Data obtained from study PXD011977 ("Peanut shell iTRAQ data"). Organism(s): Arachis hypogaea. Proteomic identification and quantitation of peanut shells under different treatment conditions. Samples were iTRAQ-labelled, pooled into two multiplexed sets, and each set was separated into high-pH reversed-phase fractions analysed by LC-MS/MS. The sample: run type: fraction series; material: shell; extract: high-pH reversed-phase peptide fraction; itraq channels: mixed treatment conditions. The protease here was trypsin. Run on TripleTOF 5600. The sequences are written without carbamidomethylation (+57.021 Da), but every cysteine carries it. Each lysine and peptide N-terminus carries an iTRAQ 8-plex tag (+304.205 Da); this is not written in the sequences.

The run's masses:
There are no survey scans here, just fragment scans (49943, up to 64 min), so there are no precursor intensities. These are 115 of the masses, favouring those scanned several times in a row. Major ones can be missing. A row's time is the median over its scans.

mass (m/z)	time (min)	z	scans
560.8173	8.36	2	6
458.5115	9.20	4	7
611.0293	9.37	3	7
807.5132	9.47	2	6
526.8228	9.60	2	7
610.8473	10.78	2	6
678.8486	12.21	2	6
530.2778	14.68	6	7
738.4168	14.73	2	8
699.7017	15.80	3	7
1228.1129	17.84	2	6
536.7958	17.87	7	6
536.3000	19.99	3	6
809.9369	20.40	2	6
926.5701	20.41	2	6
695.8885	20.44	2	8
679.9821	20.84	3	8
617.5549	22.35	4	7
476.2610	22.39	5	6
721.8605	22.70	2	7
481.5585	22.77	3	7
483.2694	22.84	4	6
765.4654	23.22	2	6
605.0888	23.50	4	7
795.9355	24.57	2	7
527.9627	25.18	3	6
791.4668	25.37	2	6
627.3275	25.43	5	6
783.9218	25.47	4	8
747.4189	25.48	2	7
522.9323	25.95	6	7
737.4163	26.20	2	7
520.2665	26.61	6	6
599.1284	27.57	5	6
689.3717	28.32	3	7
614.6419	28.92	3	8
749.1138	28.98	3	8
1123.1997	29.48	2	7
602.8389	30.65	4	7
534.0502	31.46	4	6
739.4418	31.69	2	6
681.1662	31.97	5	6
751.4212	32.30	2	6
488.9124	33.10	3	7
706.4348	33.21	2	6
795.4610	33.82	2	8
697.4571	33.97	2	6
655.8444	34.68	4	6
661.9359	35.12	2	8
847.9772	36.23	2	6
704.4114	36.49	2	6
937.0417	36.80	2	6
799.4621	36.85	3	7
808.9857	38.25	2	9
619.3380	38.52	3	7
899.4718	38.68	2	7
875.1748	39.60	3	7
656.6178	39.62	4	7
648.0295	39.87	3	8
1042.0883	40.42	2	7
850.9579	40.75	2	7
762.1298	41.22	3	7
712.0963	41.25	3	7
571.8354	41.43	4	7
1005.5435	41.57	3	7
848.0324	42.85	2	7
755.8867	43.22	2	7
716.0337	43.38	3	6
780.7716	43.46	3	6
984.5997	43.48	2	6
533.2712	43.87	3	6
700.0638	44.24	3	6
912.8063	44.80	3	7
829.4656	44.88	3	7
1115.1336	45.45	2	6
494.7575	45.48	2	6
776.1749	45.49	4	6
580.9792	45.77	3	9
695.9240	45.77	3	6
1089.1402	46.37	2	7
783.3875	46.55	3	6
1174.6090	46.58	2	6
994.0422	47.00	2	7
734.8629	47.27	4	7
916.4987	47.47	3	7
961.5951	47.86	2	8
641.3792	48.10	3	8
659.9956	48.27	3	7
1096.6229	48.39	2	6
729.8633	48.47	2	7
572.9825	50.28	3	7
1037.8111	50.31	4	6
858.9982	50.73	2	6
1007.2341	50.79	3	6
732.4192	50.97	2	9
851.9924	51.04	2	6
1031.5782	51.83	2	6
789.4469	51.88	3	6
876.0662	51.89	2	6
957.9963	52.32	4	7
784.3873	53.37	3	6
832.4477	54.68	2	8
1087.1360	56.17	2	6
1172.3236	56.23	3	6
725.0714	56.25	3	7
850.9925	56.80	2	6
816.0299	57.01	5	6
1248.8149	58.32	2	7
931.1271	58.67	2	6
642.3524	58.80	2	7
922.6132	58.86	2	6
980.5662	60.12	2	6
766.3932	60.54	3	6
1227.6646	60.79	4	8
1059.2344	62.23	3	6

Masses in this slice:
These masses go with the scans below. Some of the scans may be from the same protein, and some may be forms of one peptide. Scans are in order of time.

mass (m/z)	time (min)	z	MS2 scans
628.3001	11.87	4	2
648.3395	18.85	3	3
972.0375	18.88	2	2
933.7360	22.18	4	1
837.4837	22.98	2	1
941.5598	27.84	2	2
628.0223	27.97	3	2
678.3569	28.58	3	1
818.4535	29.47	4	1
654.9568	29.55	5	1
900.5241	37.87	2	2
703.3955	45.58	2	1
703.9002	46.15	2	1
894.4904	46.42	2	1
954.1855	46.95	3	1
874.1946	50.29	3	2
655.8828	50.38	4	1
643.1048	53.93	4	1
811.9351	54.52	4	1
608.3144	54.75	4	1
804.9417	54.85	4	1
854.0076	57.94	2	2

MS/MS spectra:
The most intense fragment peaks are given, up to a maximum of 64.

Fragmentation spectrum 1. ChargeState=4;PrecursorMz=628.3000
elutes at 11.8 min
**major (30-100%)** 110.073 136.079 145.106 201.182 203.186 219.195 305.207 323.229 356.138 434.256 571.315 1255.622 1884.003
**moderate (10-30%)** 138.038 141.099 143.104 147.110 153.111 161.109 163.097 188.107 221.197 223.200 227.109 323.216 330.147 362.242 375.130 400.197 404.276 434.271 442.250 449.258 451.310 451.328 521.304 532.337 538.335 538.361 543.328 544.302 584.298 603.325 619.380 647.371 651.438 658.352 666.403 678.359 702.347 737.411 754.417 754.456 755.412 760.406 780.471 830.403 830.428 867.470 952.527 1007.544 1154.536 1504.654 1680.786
Marked peaks: y1 +K at 451.31; y2 +S at 538.36; y3 +I at 651.44; y4 +E at 780.47; y11 at 1680.79; b1 +E at 434.26; b2 +H at 571.32; b3 +M at 702.35; b4 +Q at 830.40; b9 at 1504.65; a2 at 543.33; internal CVD at 375.13; immonium H at 110.07
Best hit: EHMQYCVDHPEEISK
Confidence: near certain, 99%

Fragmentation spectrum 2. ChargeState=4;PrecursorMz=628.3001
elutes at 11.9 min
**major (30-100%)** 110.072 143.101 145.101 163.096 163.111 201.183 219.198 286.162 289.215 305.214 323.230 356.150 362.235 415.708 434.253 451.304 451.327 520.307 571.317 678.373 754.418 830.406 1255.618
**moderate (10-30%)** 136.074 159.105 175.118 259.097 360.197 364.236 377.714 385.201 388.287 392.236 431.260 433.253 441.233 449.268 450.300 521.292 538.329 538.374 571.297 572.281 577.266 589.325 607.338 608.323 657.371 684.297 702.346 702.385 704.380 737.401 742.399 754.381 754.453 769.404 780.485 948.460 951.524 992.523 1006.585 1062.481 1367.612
The same precursor as scan 1 and at about the same time. Recurring here: scan 1's b1, b2, b3, b4 and y4.
Marked peaks: y1 +K at 451.33; y4 +EIS at 780.49; y6 +PE at 1006.59; b1 +E at 434.25; b2 +H at 571.32; b2++ at 286.16; b3 +M at 702.35; b4 +Q at 830.41; b4++ at 415.71; b6++ +YC at 577.27; b8 +VD at 1367.61; b8++ at 684.30; p++ at 1255.62; immonium H at 110.07; immonium Y at 136.07; tag ion at 305.21
Best hit: EHMQYCVDHPEEISK
Confidence: near certain, 99%

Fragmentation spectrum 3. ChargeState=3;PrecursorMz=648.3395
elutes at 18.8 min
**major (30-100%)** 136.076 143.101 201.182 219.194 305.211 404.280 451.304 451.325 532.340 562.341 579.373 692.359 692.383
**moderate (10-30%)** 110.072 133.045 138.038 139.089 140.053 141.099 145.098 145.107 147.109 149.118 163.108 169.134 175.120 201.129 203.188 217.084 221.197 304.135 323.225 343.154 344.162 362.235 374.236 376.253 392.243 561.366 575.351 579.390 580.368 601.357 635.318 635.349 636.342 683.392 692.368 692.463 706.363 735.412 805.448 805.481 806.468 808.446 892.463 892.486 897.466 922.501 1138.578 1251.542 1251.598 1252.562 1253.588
Marked peaks: y1 +K at 451.33; y2 +Q at 579.37; y3 +L at 692.46; y5 +DD at 922.50; y7 +SE at 1138.58; y9++ +CL at 706.36; b1 +V at 404.28; b2 +Q at 532.34; b3 +C at 692.37; b4 +L at 805.45; b5 +S at 892.49; b8 +EDD at 1251.60; y2-H2O at 561.37; y2-NH3 at 562.34; tag ion at 305.21
Best hit: VQCLSEDDLQK
Confidence: near certain, 99%

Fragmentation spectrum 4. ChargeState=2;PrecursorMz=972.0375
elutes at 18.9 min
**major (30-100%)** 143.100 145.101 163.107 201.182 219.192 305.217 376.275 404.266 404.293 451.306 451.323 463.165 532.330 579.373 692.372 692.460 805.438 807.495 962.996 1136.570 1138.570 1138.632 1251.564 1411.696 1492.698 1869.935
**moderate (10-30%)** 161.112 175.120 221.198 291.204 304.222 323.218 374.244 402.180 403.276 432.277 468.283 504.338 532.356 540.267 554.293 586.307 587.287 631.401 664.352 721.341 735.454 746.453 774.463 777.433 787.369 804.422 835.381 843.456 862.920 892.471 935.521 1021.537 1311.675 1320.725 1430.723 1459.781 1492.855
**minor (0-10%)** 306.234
The same neutral mass as scan 3, in a different charge state and at about the same time. Recurring here: that scan's b2, b3, b4, b5, y1, y2, y3 and y7.
Marked peaks: y1 +K at 451.32; y2 +Q at 579.37; y3 +L at 692.46; y4 +D at 807.50; y7 +SED at 1138.57; y9 +CL at 1411.70; b2 +VQ at 532.33; b3 +C at 692.37; b4 +L at 805.44; b5 +S at 892.47; b6 +E at 1021.54; b7 +D at 1136.57; b8 +D at 1251.56; b10 +LQ at 1492.70; a2 at 504.34; p-H2O++ at 963.00; internal QCL at 402.18
Best hit: VQCLSEDDLQK
Confidence: near certain, 99%

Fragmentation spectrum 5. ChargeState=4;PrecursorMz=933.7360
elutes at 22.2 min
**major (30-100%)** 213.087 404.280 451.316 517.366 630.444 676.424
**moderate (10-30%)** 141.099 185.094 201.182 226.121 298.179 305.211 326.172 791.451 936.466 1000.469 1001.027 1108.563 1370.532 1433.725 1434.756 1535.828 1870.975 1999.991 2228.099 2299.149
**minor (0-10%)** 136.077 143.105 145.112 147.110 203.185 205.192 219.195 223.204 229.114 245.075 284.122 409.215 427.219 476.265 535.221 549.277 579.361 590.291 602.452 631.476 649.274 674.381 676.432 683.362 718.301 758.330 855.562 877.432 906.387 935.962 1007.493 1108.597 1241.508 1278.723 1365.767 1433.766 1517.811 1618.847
Marked peaks: y1 +K at 451.32; y3 +PQ at 676.43; y4 +D at 791.45; y7 +TSE at 1108.56; y10 +PDI at 1433.73; b1 +V at 404.28; b2 +L at 517.37; b3 +I at 630.44; b5 +PQ at 855.56; b9 at 1278.72; b10 +S at 1365.77; b10++ at 683.36; b15 at 1870.98; b15++ at 935.96; b16 +E at 1999.99; b18 +VE at 2228.10; b19 +A at 2299.15; b10-H2O++ at 674.38; b11-H2O at 1434.76; b12-H2O at 1535.83; a3 at 602.45; internal PD-CO at 185.09; internal PD at 213.09; internal PQ at 226.12; internal DE at 245.08; internal APD at 284.12; internal PDI at 326.17; internal PDIT at 427.22; tag ion at 305.21; b15++ isotope at 936.47
Best hit: VLIPQGHDNSSTTTDEVEAPDITSEDPQK
Confidence: near certain, 99%

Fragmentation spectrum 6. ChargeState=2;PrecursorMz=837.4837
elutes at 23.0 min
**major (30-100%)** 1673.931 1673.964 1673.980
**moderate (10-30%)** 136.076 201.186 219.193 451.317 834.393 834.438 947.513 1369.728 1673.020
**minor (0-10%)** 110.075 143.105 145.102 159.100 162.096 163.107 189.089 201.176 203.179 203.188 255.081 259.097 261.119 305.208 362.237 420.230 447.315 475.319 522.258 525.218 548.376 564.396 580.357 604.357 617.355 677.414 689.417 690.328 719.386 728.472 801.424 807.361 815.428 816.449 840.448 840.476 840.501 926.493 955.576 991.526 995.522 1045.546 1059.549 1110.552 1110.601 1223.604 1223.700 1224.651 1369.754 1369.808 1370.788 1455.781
Marked peaks: y1 +K at 451.32; y2 +I at 564.40; y5 +DIY at 955.58; b1 +G at 362.24; b2 +L at 475.32; b3 +E at 604.36; b4 +D at 719.39; b6 +DI at 947.51; b7 +Y at 1110.55; a2 at 447.32; immonium Y at 136.08
Best hit: GLEDDIYIK
Confidence: near certain, 99%

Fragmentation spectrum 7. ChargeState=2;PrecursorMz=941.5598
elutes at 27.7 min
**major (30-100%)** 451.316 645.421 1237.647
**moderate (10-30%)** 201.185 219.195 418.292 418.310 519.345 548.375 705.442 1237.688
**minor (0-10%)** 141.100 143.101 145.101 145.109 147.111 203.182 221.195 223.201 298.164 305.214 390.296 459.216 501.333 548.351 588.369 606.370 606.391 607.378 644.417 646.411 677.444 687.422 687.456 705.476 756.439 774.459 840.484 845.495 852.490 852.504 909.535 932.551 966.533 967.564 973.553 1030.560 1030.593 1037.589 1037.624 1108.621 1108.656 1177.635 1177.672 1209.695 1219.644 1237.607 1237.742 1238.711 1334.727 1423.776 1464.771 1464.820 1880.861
Marked peaks: y1 +K at 451.32; y2 +P at 548.38; y3 +P at 645.42; y4 +E at 774.46; y5 +A at 845.50; y7 +GA at 973.55; y8 +G at 1030.59; y9 +F at 1177.64; y12 +TSV at 1464.82; b1 +L at 418.29; b2 +T at 519.35; b3 +S at 606.37; b4 +V at 705.44; b5 +F at 852.50; b6 +G at 909.54; b8 +GA at 1037.59; b9 +A at 1108.62; b10 +E at 1237.69; b11 +P at 1334.73; b2-H2O at 501.33; b3-H2O at 588.37; b4-H2O at 687.42; b10-H2O at 1219.64; a1 at 390.30; a4 at 677.44; p-H2O++ at 932.55; tag ion at 305.21
Best hit: LTSVFGGAAEPPK
Confidence: near certain, 99%

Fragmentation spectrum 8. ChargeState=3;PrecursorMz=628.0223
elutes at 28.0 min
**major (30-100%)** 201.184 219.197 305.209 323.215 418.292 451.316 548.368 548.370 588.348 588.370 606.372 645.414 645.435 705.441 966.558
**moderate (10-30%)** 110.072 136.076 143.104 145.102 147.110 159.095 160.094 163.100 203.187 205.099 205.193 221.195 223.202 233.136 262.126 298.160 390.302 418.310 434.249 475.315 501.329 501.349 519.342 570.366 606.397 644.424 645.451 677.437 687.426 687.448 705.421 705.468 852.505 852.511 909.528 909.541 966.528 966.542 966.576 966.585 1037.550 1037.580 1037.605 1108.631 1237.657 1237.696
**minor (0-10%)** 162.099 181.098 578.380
The same neutral mass as scan 7, at another charge and at about the same time. Recurring here: that scan's b4, b5, b6, b8, b9, y1, y2 and y3.
Marked peaks: y1 +K at 451.32; y2 +P at 548.37; y3 +P at 645.41; y3++ at 323.22; b1 +L at 418.29; b2 +T at 519.34; b3 +S at 606.37; b4 +V at 705.44; b5 +F at 852.51; b6 +G at 909.53; b7 +G at 966.56; b8 +A at 1037.61; b9 +A at 1108.63; b10 +E at 1237.66; b2-H2O at 501.33; b3-H2O at 588.37; b4-H2O at 687.43; a1 at 390.30; a3 at 578.38; tag ion at 305.21
Best hit: LTSVFGGAAEPPK
Confidence: near certain, 99%

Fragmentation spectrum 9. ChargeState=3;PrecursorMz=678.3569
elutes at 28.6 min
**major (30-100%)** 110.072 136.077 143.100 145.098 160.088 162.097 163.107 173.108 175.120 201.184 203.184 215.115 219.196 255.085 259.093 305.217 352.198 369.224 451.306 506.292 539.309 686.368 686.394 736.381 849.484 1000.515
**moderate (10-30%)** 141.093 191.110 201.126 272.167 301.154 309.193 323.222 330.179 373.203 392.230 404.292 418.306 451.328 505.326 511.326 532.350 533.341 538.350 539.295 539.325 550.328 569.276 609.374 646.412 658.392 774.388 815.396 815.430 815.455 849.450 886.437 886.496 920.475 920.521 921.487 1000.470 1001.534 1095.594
Marked peaks: y1 +R at 175.12; y2 +P at 272.17; y3 +P at 369.22; y4 +H at 506.29; y6 +TE at 736.38; y7 +L at 849.45; b2 +SF at 539.31; b3 +F at 686.39; b4 +E at 815.43; b6 +AN at 1000.52; y3-NH3 at 352.20; b7-H2O at 1095.59; b14-NH3++ at 921.49; a2 at 511.33; a3 at 658.39; immonium H at 110.07; tag ion at 305.22
Best hit: SFFEANLALTEHPPR
Confidence: near certain, 99%

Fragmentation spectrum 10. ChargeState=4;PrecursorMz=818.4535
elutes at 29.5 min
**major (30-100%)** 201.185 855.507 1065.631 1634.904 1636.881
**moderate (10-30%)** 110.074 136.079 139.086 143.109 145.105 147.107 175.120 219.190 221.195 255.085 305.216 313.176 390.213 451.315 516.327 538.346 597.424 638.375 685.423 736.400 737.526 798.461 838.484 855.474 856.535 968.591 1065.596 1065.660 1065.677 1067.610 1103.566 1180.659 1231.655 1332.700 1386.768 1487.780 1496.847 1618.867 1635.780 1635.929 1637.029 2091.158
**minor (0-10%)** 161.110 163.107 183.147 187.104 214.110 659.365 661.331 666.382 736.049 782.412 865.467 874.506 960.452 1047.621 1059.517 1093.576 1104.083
Marked peaks: y1 +R at 175.12; y8 at 855.51; y9 +I at 968.59; y10 +P at 1065.63; y11 +D at 1180.66; b1 +K at 737.53; b3++ +FF at 516.33; b6 +PEE at 1386.77; b13 at 2091.16; b14+++ +D at 736.05; y8-NH3 at 838.48; y10-H2O at 1047.62; y17-H2O++ at 865.47; b8-NH3++ at 782.41
Best hit: KFFPEEHGPVTNVDPIGNSPVIIR
Confidence: very likely, 90%

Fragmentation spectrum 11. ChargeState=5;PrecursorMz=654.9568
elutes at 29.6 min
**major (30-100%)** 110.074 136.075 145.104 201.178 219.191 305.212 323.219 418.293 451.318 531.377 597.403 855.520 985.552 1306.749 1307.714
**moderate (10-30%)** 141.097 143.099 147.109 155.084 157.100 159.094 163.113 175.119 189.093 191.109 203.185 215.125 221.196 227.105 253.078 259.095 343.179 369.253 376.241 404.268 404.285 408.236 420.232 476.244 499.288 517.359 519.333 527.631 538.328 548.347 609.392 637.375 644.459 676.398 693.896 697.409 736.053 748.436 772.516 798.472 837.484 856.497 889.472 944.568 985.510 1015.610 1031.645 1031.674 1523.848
Same neutral mass as scan 10, in a different charge state and at about the same time. The peaks in common include scan 10's b14+++, y1 and y8.
Marked peaks: y1 +R at 175.12; y5 at 597.40; y7 +NS at 798.47; y8 +G at 855.52; b1++ +K at 369.25; b3 +FF at 1031.65; b6++ +PEE at 693.90; b7 +H at 1523.85; b8+++ +G at 527.63; b14+++ at 736.05; y8-H2O at 837.48; immonium H at 110.07; tag ion at 305.21
Best hit: KFFPEEHGPVTNVDPIGNSPVIIR
Confidence: likely, 75%
Competing matches: ILNSSSQPSCAFCINKKSCR with an M+1 precursor (long shot, 5%)
More than one sequence is compatible with the scan.

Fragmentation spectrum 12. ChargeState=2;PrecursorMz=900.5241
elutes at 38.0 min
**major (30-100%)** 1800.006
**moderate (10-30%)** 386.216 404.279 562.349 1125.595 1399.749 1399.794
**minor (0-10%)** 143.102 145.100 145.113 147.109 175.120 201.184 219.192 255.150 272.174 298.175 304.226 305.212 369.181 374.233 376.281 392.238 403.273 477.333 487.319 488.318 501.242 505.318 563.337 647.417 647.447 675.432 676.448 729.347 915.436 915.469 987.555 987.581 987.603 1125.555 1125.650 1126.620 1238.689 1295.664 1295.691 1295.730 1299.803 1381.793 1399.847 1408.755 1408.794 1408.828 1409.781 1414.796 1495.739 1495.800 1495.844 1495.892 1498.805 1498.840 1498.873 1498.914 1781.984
Marked peaks: y1 +R at 175.12; y2 +P at 272.17; y3 +N at 386.22; y4 +D at 501.24; y6 +LD at 729.35; y8 +SV at 915.47; y10 +PL at 1125.60; y11 +I at 1238.69; y12 +G at 1295.69; y13 +L at 1408.79; b1 +S at 392.24; b3 +LG at 562.35; b4 +I at 675.43; b10 at 1299.80; b11 +D at 1414.80; y2-NH3 at 255.15; b2-H2O at 487.32; a2 at 477.33; internal PLS at 298.18; tag ion at 305.21
Best hit: SLGIPLSVLDDNPR
Confidence: near certain, 99%

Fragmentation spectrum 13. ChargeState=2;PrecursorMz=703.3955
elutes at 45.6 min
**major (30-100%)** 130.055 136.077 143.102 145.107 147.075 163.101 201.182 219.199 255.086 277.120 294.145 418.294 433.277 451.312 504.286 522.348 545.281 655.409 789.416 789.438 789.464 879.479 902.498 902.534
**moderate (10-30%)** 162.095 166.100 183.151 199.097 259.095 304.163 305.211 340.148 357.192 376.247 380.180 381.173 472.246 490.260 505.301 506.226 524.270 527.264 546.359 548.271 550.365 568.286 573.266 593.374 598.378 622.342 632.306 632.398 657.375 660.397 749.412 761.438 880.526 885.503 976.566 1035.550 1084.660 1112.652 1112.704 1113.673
Marked peaks: y1 +Q at 147.08; y2 +F at 294.15; y4 +PI at 504.29; b1 +Q at 433.28; b2 +L at 546.36; b3 +N at 660.40; b4 +E at 789.44; b5 +L at 902.53; b7 +PI at 1112.65; y2-NH3 at 277.12; b5-NH3 at 885.50; a3 at 632.40; tag ion at 305.21
Best hit: QLNELPIFQ
Confidence: near certain, 99%

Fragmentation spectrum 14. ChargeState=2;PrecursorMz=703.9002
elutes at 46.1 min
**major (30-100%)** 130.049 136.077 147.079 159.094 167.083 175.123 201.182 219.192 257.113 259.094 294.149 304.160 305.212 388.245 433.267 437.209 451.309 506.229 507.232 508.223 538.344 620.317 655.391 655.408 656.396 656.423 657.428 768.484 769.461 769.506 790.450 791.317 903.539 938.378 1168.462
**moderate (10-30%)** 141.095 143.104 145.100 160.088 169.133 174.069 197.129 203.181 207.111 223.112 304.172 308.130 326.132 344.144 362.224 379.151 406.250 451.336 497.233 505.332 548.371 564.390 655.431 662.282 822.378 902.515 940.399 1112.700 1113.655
Marked peaks: none made
Best hit: none found

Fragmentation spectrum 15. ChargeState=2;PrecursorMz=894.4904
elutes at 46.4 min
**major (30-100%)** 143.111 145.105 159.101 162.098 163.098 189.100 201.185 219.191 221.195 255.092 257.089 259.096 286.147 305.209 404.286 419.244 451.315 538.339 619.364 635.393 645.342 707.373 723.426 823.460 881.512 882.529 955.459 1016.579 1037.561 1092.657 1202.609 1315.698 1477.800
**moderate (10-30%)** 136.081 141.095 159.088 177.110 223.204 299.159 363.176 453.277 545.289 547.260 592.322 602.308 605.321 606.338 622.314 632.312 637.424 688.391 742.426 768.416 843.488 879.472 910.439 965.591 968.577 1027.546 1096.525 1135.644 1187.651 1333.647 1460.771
Marked peaks: none made
Best hit: unassigned

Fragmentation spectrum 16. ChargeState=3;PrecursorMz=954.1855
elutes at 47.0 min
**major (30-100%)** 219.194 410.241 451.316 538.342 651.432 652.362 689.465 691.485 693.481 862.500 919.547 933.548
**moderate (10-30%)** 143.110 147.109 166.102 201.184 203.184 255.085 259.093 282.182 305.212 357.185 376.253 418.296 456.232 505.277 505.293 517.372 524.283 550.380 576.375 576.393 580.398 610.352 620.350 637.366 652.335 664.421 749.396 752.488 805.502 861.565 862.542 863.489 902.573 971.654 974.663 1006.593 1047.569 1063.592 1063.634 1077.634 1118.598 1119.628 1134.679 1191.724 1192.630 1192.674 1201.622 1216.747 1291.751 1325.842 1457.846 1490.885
Marked peaks: y1 +K at 451.32; y2 +S at 538.34; y3 +I at 651.43; y4 +T at 752.49; y7 +PDL at 1077.63; y8 +G at 1134.68; b1 +A at 376.25; b2 +E at 505.29; b3 +F at 652.36; b5 +PL at 862.50; b6 +A at 933.55; b7 +N at 1047.57; b8 +A at 1118.60; internal PLA at 282.18; tag ion at 305.21
Best hit: AEFPLANATMDGFGGPDLTISK
Confidence: near certain, 99%

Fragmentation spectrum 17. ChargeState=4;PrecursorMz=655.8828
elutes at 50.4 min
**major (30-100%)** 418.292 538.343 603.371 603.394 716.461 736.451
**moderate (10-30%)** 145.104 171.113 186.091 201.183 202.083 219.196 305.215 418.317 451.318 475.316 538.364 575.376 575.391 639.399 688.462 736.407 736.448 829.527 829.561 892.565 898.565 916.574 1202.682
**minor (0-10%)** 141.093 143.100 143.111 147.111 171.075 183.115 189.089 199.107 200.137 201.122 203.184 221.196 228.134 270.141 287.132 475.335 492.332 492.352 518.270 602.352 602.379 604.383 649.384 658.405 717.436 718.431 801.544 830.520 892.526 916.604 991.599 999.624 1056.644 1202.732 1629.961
Marked peaks: y1 +K at 451.32; y2 +S at 538.34; y3 +T at 639.40; y4 +P at 736.45; y6 +GV at 892.53; y7 +V at 991.60; b1 +L at 418.29; b2 +G at 475.32; b3 +Q at 603.37; b4 +L at 716.46; b5 +L at 829.56; b6 +S at 916.57; b9 +TGQ at 1202.68; b13 at 1629.96; y4-H2O at 718.43; b6-H2O at 898.57; b7-H2O at 999.62; b8-H2O at 1056.64; a3 at 575.38; a4 at 688.46; a5 at 801.54; internal PT-CO at 171.11; internal PT at 199.11; internal NI-CO at 200.14; internal LS at 201.12; internal SN at 202.08; internal NI at 228.13; internal TGQ at 287.13
Best hit: LGQLLSTGQLSNIVGVPTSK
Confidence: near certain, 99%

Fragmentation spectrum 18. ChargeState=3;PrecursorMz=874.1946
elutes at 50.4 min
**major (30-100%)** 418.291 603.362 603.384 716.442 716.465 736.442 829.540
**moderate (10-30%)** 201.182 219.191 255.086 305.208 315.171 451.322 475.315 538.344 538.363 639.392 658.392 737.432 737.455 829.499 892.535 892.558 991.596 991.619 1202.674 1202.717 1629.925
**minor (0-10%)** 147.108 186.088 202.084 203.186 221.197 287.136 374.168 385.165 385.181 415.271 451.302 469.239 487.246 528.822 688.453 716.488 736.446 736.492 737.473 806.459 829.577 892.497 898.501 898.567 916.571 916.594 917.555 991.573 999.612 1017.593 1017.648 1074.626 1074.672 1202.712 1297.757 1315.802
The same neutral mass as scan 17, in a different charge state and at about the same time. Recurring here: that scan's b4, b6, y1, y2, y3, y4, y6 and y7.
Marked peaks: y1 +K at 451.32; y2 +S at 538.34; y3 +T at 639.39; y4 +P at 736.45; y6 +GV at 892.54; y7 +V at 991.62; b1 +L at 418.29; b2 +G at 475.32; b3 +Q at 603.38; b4 +L at 716.47; b5 +L at 829.54; b6 +S at 916.57; b8 +TG at 1074.63; b9 +Q at 1202.71; b10 +L at 1315.80; b13 +SNI at 1629.93; b6-H2O at 898.57; b7-H2O at 999.61; b10-H2O at 1297.76; internal TGQ at 287.14; internal STGQ at 374.17
Best hit: LGQLLSTGQLSNIVGVPTSK
Confidence: near certain, 99%

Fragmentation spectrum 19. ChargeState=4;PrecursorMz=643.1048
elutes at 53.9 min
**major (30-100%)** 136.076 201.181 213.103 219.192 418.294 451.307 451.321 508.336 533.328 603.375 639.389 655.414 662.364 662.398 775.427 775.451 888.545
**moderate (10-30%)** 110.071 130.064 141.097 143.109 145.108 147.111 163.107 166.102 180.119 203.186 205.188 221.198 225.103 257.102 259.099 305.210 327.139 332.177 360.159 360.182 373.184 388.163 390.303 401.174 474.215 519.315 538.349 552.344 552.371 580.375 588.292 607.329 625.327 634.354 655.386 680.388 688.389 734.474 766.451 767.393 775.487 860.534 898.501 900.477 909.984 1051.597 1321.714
Marked peaks: y1 +K at 451.32; y2 +T at 552.37; y3 +S at 639.39; b1 +L at 418.29; b2 +D at 533.33; b3 +E at 662.36; b4 +L at 775.45; b5 +I at 888.55; b6 +Y at 1051.60; y4-H2O at 734.47; b13-H2O++ at 900.48; a1 at 390.30; a5 at 860.53; immonium H at 110.07; immonium Y at 136.08
Best hit: LDELIYVESHLSNLSTK
Confidence: near certain, 99%

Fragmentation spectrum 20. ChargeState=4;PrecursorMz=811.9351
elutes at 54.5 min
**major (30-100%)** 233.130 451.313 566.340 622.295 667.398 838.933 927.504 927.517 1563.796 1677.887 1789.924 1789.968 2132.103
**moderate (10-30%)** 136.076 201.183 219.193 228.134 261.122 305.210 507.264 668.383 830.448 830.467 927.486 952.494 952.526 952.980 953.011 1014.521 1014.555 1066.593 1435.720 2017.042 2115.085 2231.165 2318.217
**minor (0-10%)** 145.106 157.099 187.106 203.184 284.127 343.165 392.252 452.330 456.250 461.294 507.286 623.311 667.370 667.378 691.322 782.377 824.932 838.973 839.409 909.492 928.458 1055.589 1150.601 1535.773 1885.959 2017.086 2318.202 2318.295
Marked peaks: y1 +K at 451.31; y2 +D at 566.34; y3 +T at 667.40; y4 +Y at 830.45; y5 +P at 927.50; y6 +S at 1014.56; b1 +S at 392.25; b2 +D at 507.26; b3 +N(deam) at 622.30; b10 at 1435.72; b11 +Q at 1563.80; b12++ +L at 838.93; b13 +L at 1789.97; b14++ +N at 952.49; b15 +L at 2017.09; b16 +D at 2132.10; b17 +V at 2231.17; b18 +S at 2318.22; y5-H2O at 909.49; b4-H2O at 691.32; b14-H2O at 1885.96; b16-NH3 at 2115.09; b18-H2O++ at 1150.60; internal VS at 187.11; internal IN at 228.13; internal PY at 261.12; immonium Y at 136.08; tag ion at 305.21
Best hit: SDN(deam)STINRLEQLLNLDVSPYTDK
Confidence: near certain, 98%

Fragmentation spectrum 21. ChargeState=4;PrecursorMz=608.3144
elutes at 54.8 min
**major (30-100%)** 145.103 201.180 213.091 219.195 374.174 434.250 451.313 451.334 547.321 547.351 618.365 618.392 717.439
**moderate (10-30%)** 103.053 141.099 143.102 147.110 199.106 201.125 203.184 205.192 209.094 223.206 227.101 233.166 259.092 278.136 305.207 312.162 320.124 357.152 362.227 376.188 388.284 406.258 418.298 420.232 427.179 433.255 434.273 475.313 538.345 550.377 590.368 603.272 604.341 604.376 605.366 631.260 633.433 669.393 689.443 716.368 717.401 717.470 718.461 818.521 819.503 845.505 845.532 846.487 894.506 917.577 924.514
Marked peaks: y1 +K at 451.31; y2 +S at 538.35; y3 +M at 669.39; y5 +PQ at 894.51; b1 +L at 418.30; b2 +G at 475.31; b4 +EI at 717.44; a4 at 689.44; tag ion at 305.21
Best hit: LGEIMSEFPLDPQMSK
Confidence: very likely, 90%

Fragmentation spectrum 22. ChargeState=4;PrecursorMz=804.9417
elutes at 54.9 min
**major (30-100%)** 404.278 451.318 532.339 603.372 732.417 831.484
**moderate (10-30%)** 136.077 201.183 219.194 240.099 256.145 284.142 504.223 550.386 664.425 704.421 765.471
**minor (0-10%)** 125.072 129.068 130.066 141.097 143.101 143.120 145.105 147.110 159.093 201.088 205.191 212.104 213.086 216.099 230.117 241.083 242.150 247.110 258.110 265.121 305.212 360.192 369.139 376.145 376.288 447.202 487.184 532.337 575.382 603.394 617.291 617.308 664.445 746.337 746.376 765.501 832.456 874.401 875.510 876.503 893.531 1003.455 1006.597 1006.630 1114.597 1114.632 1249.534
Marked peaks: y1 +K at 451.32; y2 +V at 550.39; y3 +N at 664.43; y4 +T at 765.47; y5 +Q at 893.53; y6 +L at 1006.63; b1 +V at 404.28; b2 +Q at 532.34; b3 +A at 603.37; b4 +E at 732.42; b5 +V at 831.48; b7 +PW at 1114.63; y5-H2O at 875.51; y5-NH3 at 876.50; a1 at 376.29; a3 at 575.38; a4 at 704.42; internal AE at 201.09; internal TN at 216.10; internal EQ-H2O at 240.10; internal LQ at 242.15; internal EQ at 258.11; internal PWY at 447.20; internal PWYG at 504.22; internal PWYGI at 617.31; immonium Y at 136.08; immonium W at 159.09; tag ion at 305.21
Best hit: VQAEVPWYGIEQEYTLLQTNVK
Confidence: near certain, 99%

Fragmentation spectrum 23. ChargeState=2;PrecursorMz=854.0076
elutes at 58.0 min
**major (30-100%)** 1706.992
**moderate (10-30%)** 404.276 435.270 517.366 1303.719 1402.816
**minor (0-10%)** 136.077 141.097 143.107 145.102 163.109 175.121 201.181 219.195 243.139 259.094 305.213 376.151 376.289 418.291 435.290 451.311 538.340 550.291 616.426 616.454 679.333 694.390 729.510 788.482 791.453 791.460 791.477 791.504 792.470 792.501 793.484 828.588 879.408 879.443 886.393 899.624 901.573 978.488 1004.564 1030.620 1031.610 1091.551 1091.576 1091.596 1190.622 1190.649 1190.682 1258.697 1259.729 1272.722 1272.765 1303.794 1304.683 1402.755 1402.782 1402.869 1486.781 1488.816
Marked peaks: y1 +R at 175.12; y3 +FL at 435.27; y4 +D at 550.29; y5 +E at 679.33; y7 +AE at 879.41; y8 +V at 978.49; y9 +L at 1091.58; y10 +V at 1190.65; y11 +L at 1303.72; b1 +V at 404.28; b2 +L at 517.37; b3 +V at 616.43; b4 +L at 729.51; b5 +V at 828.59; b6 +A at 899.62; b9 +EED at 1272.72; a1 at 376.29; p at 1706.99; tag ion at 305.21
Best hit: VLVLVAEEDFLR
Confidence: near certain, 99%

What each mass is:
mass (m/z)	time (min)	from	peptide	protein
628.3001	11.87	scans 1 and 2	EHMQYCVDHPEEISK	a variant or close relative of Vesicle-associated membrane protein (A0A445DH96)
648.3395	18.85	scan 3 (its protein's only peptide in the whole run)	VQCLSEDDLQK	Lipocalin/cytosolic fatty-acid binding domain-containing protein (A0A445C3N6) (rests on one peptide)
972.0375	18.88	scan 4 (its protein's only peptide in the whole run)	VQCLSEDDLQK	Lipocalin/cytosolic fatty-acid binding domain-containing protein (A0A445C3N6) (rests on one peptide)
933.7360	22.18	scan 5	VLIPQGHDNSSTTTDEVEAPDITSEDPQK	1,4-alpha-glucan-branching enzyme 1, chloroplastic/amyloplastic (A0A445CQC8)
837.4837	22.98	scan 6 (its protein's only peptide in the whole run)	GLEDDIYIK	alpha-glucosidase (A0A444WNW7) (rests on one peptide)
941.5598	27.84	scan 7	LTSVFGGAAEPPK	Phosphoribulokinase (A0A444WVJ5)
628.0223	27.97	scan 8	LTSVFGGAAEPPK	Phosphoribulokinase (A0A444WVJ5)
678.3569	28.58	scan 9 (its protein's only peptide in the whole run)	SFFEANLALTEHPPR	Glucose-1-phosphate adenylyltransferase (A0A445EL83) (rests on one peptide)
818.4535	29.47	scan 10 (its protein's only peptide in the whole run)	KFFPEEHGPVTNVDPIGNSPVIIR	Hydroxyproline O-arabinosyltransferase-like domain-containing protein (A0A445C049) (rests on one peptide)
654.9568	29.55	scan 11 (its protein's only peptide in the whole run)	KFFPEEHGPVTNVDPIGNSPVIIR (uncertain)	Hydroxyproline O-arabinosyltransferase-like domain-containing protein (A0A445C049), if the peptide is right (rests on one peptide)
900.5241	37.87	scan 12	SLGIPLSVLDDNPR	ribose-5-phosphate isomerase (A0A445CNX2)
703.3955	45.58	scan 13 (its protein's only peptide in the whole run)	QLNELPIFQ	glutaminase (A0A444ZP70) (rests on one peptide)
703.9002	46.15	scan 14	not assigned	-
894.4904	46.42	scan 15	not assigned	-
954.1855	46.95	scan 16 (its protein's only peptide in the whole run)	AEFPLANATMDGFGGPDLTISK	CBBY-like protein (A0A444ZDM5) (rests on one peptide)
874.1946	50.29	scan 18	LGQLLSTGQLSNIVGVPTSK	ribose-5-phosphate isomerase (A0A445CNX2)
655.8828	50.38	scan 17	LGQLLSTGQLSNIVGVPTSK	ribose-5-phosphate isomerase (A0A445CNX2)
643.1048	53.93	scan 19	LDELIYVESHLSNLSTK	Phosphoribulokinase (A0A444WVJ5)
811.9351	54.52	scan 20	SDN(deam)STINRLEQLLNLDVSPYTDK	Glutamine synthetase (A0A445DJX1)
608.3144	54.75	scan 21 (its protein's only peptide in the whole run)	LGEIMSEFPLDPQMSK	RNA helicase (A0A444YA51) (rests on one peptide)
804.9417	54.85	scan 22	VQAEVPWYGIEQEYTLLQTNVK	Glutamine synthetase (A0A445DJX1)
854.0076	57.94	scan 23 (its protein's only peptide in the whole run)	VLVLVAEEDFLR	Alpha/beta hydrolase fold-3 domain-containing protein (A0A444X3U8) (rests on one peptide)

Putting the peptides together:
- Scans 7, 8 and 19: 2 peptides of Phosphoribulokinase (Ahy_Scaffold1g107368, A0A444WVJ5). These scans cover residues 85-97 and 341-357 of its 411 residues.
- Scans 12, 17 and 18: 2 peptides of ribose-5-phosphate isomerase (Ahy_A06g027501, A0A445CNX2). These scans cover residues 96-115 and 123-136 of its 767 residues.
- Scans 20 and 22: 2 peptides of Glutamine synthetase (Ahy_A04g021317, A0A445DJX1). These scans cover residues 56-78 and 179-200 of its 842 residues.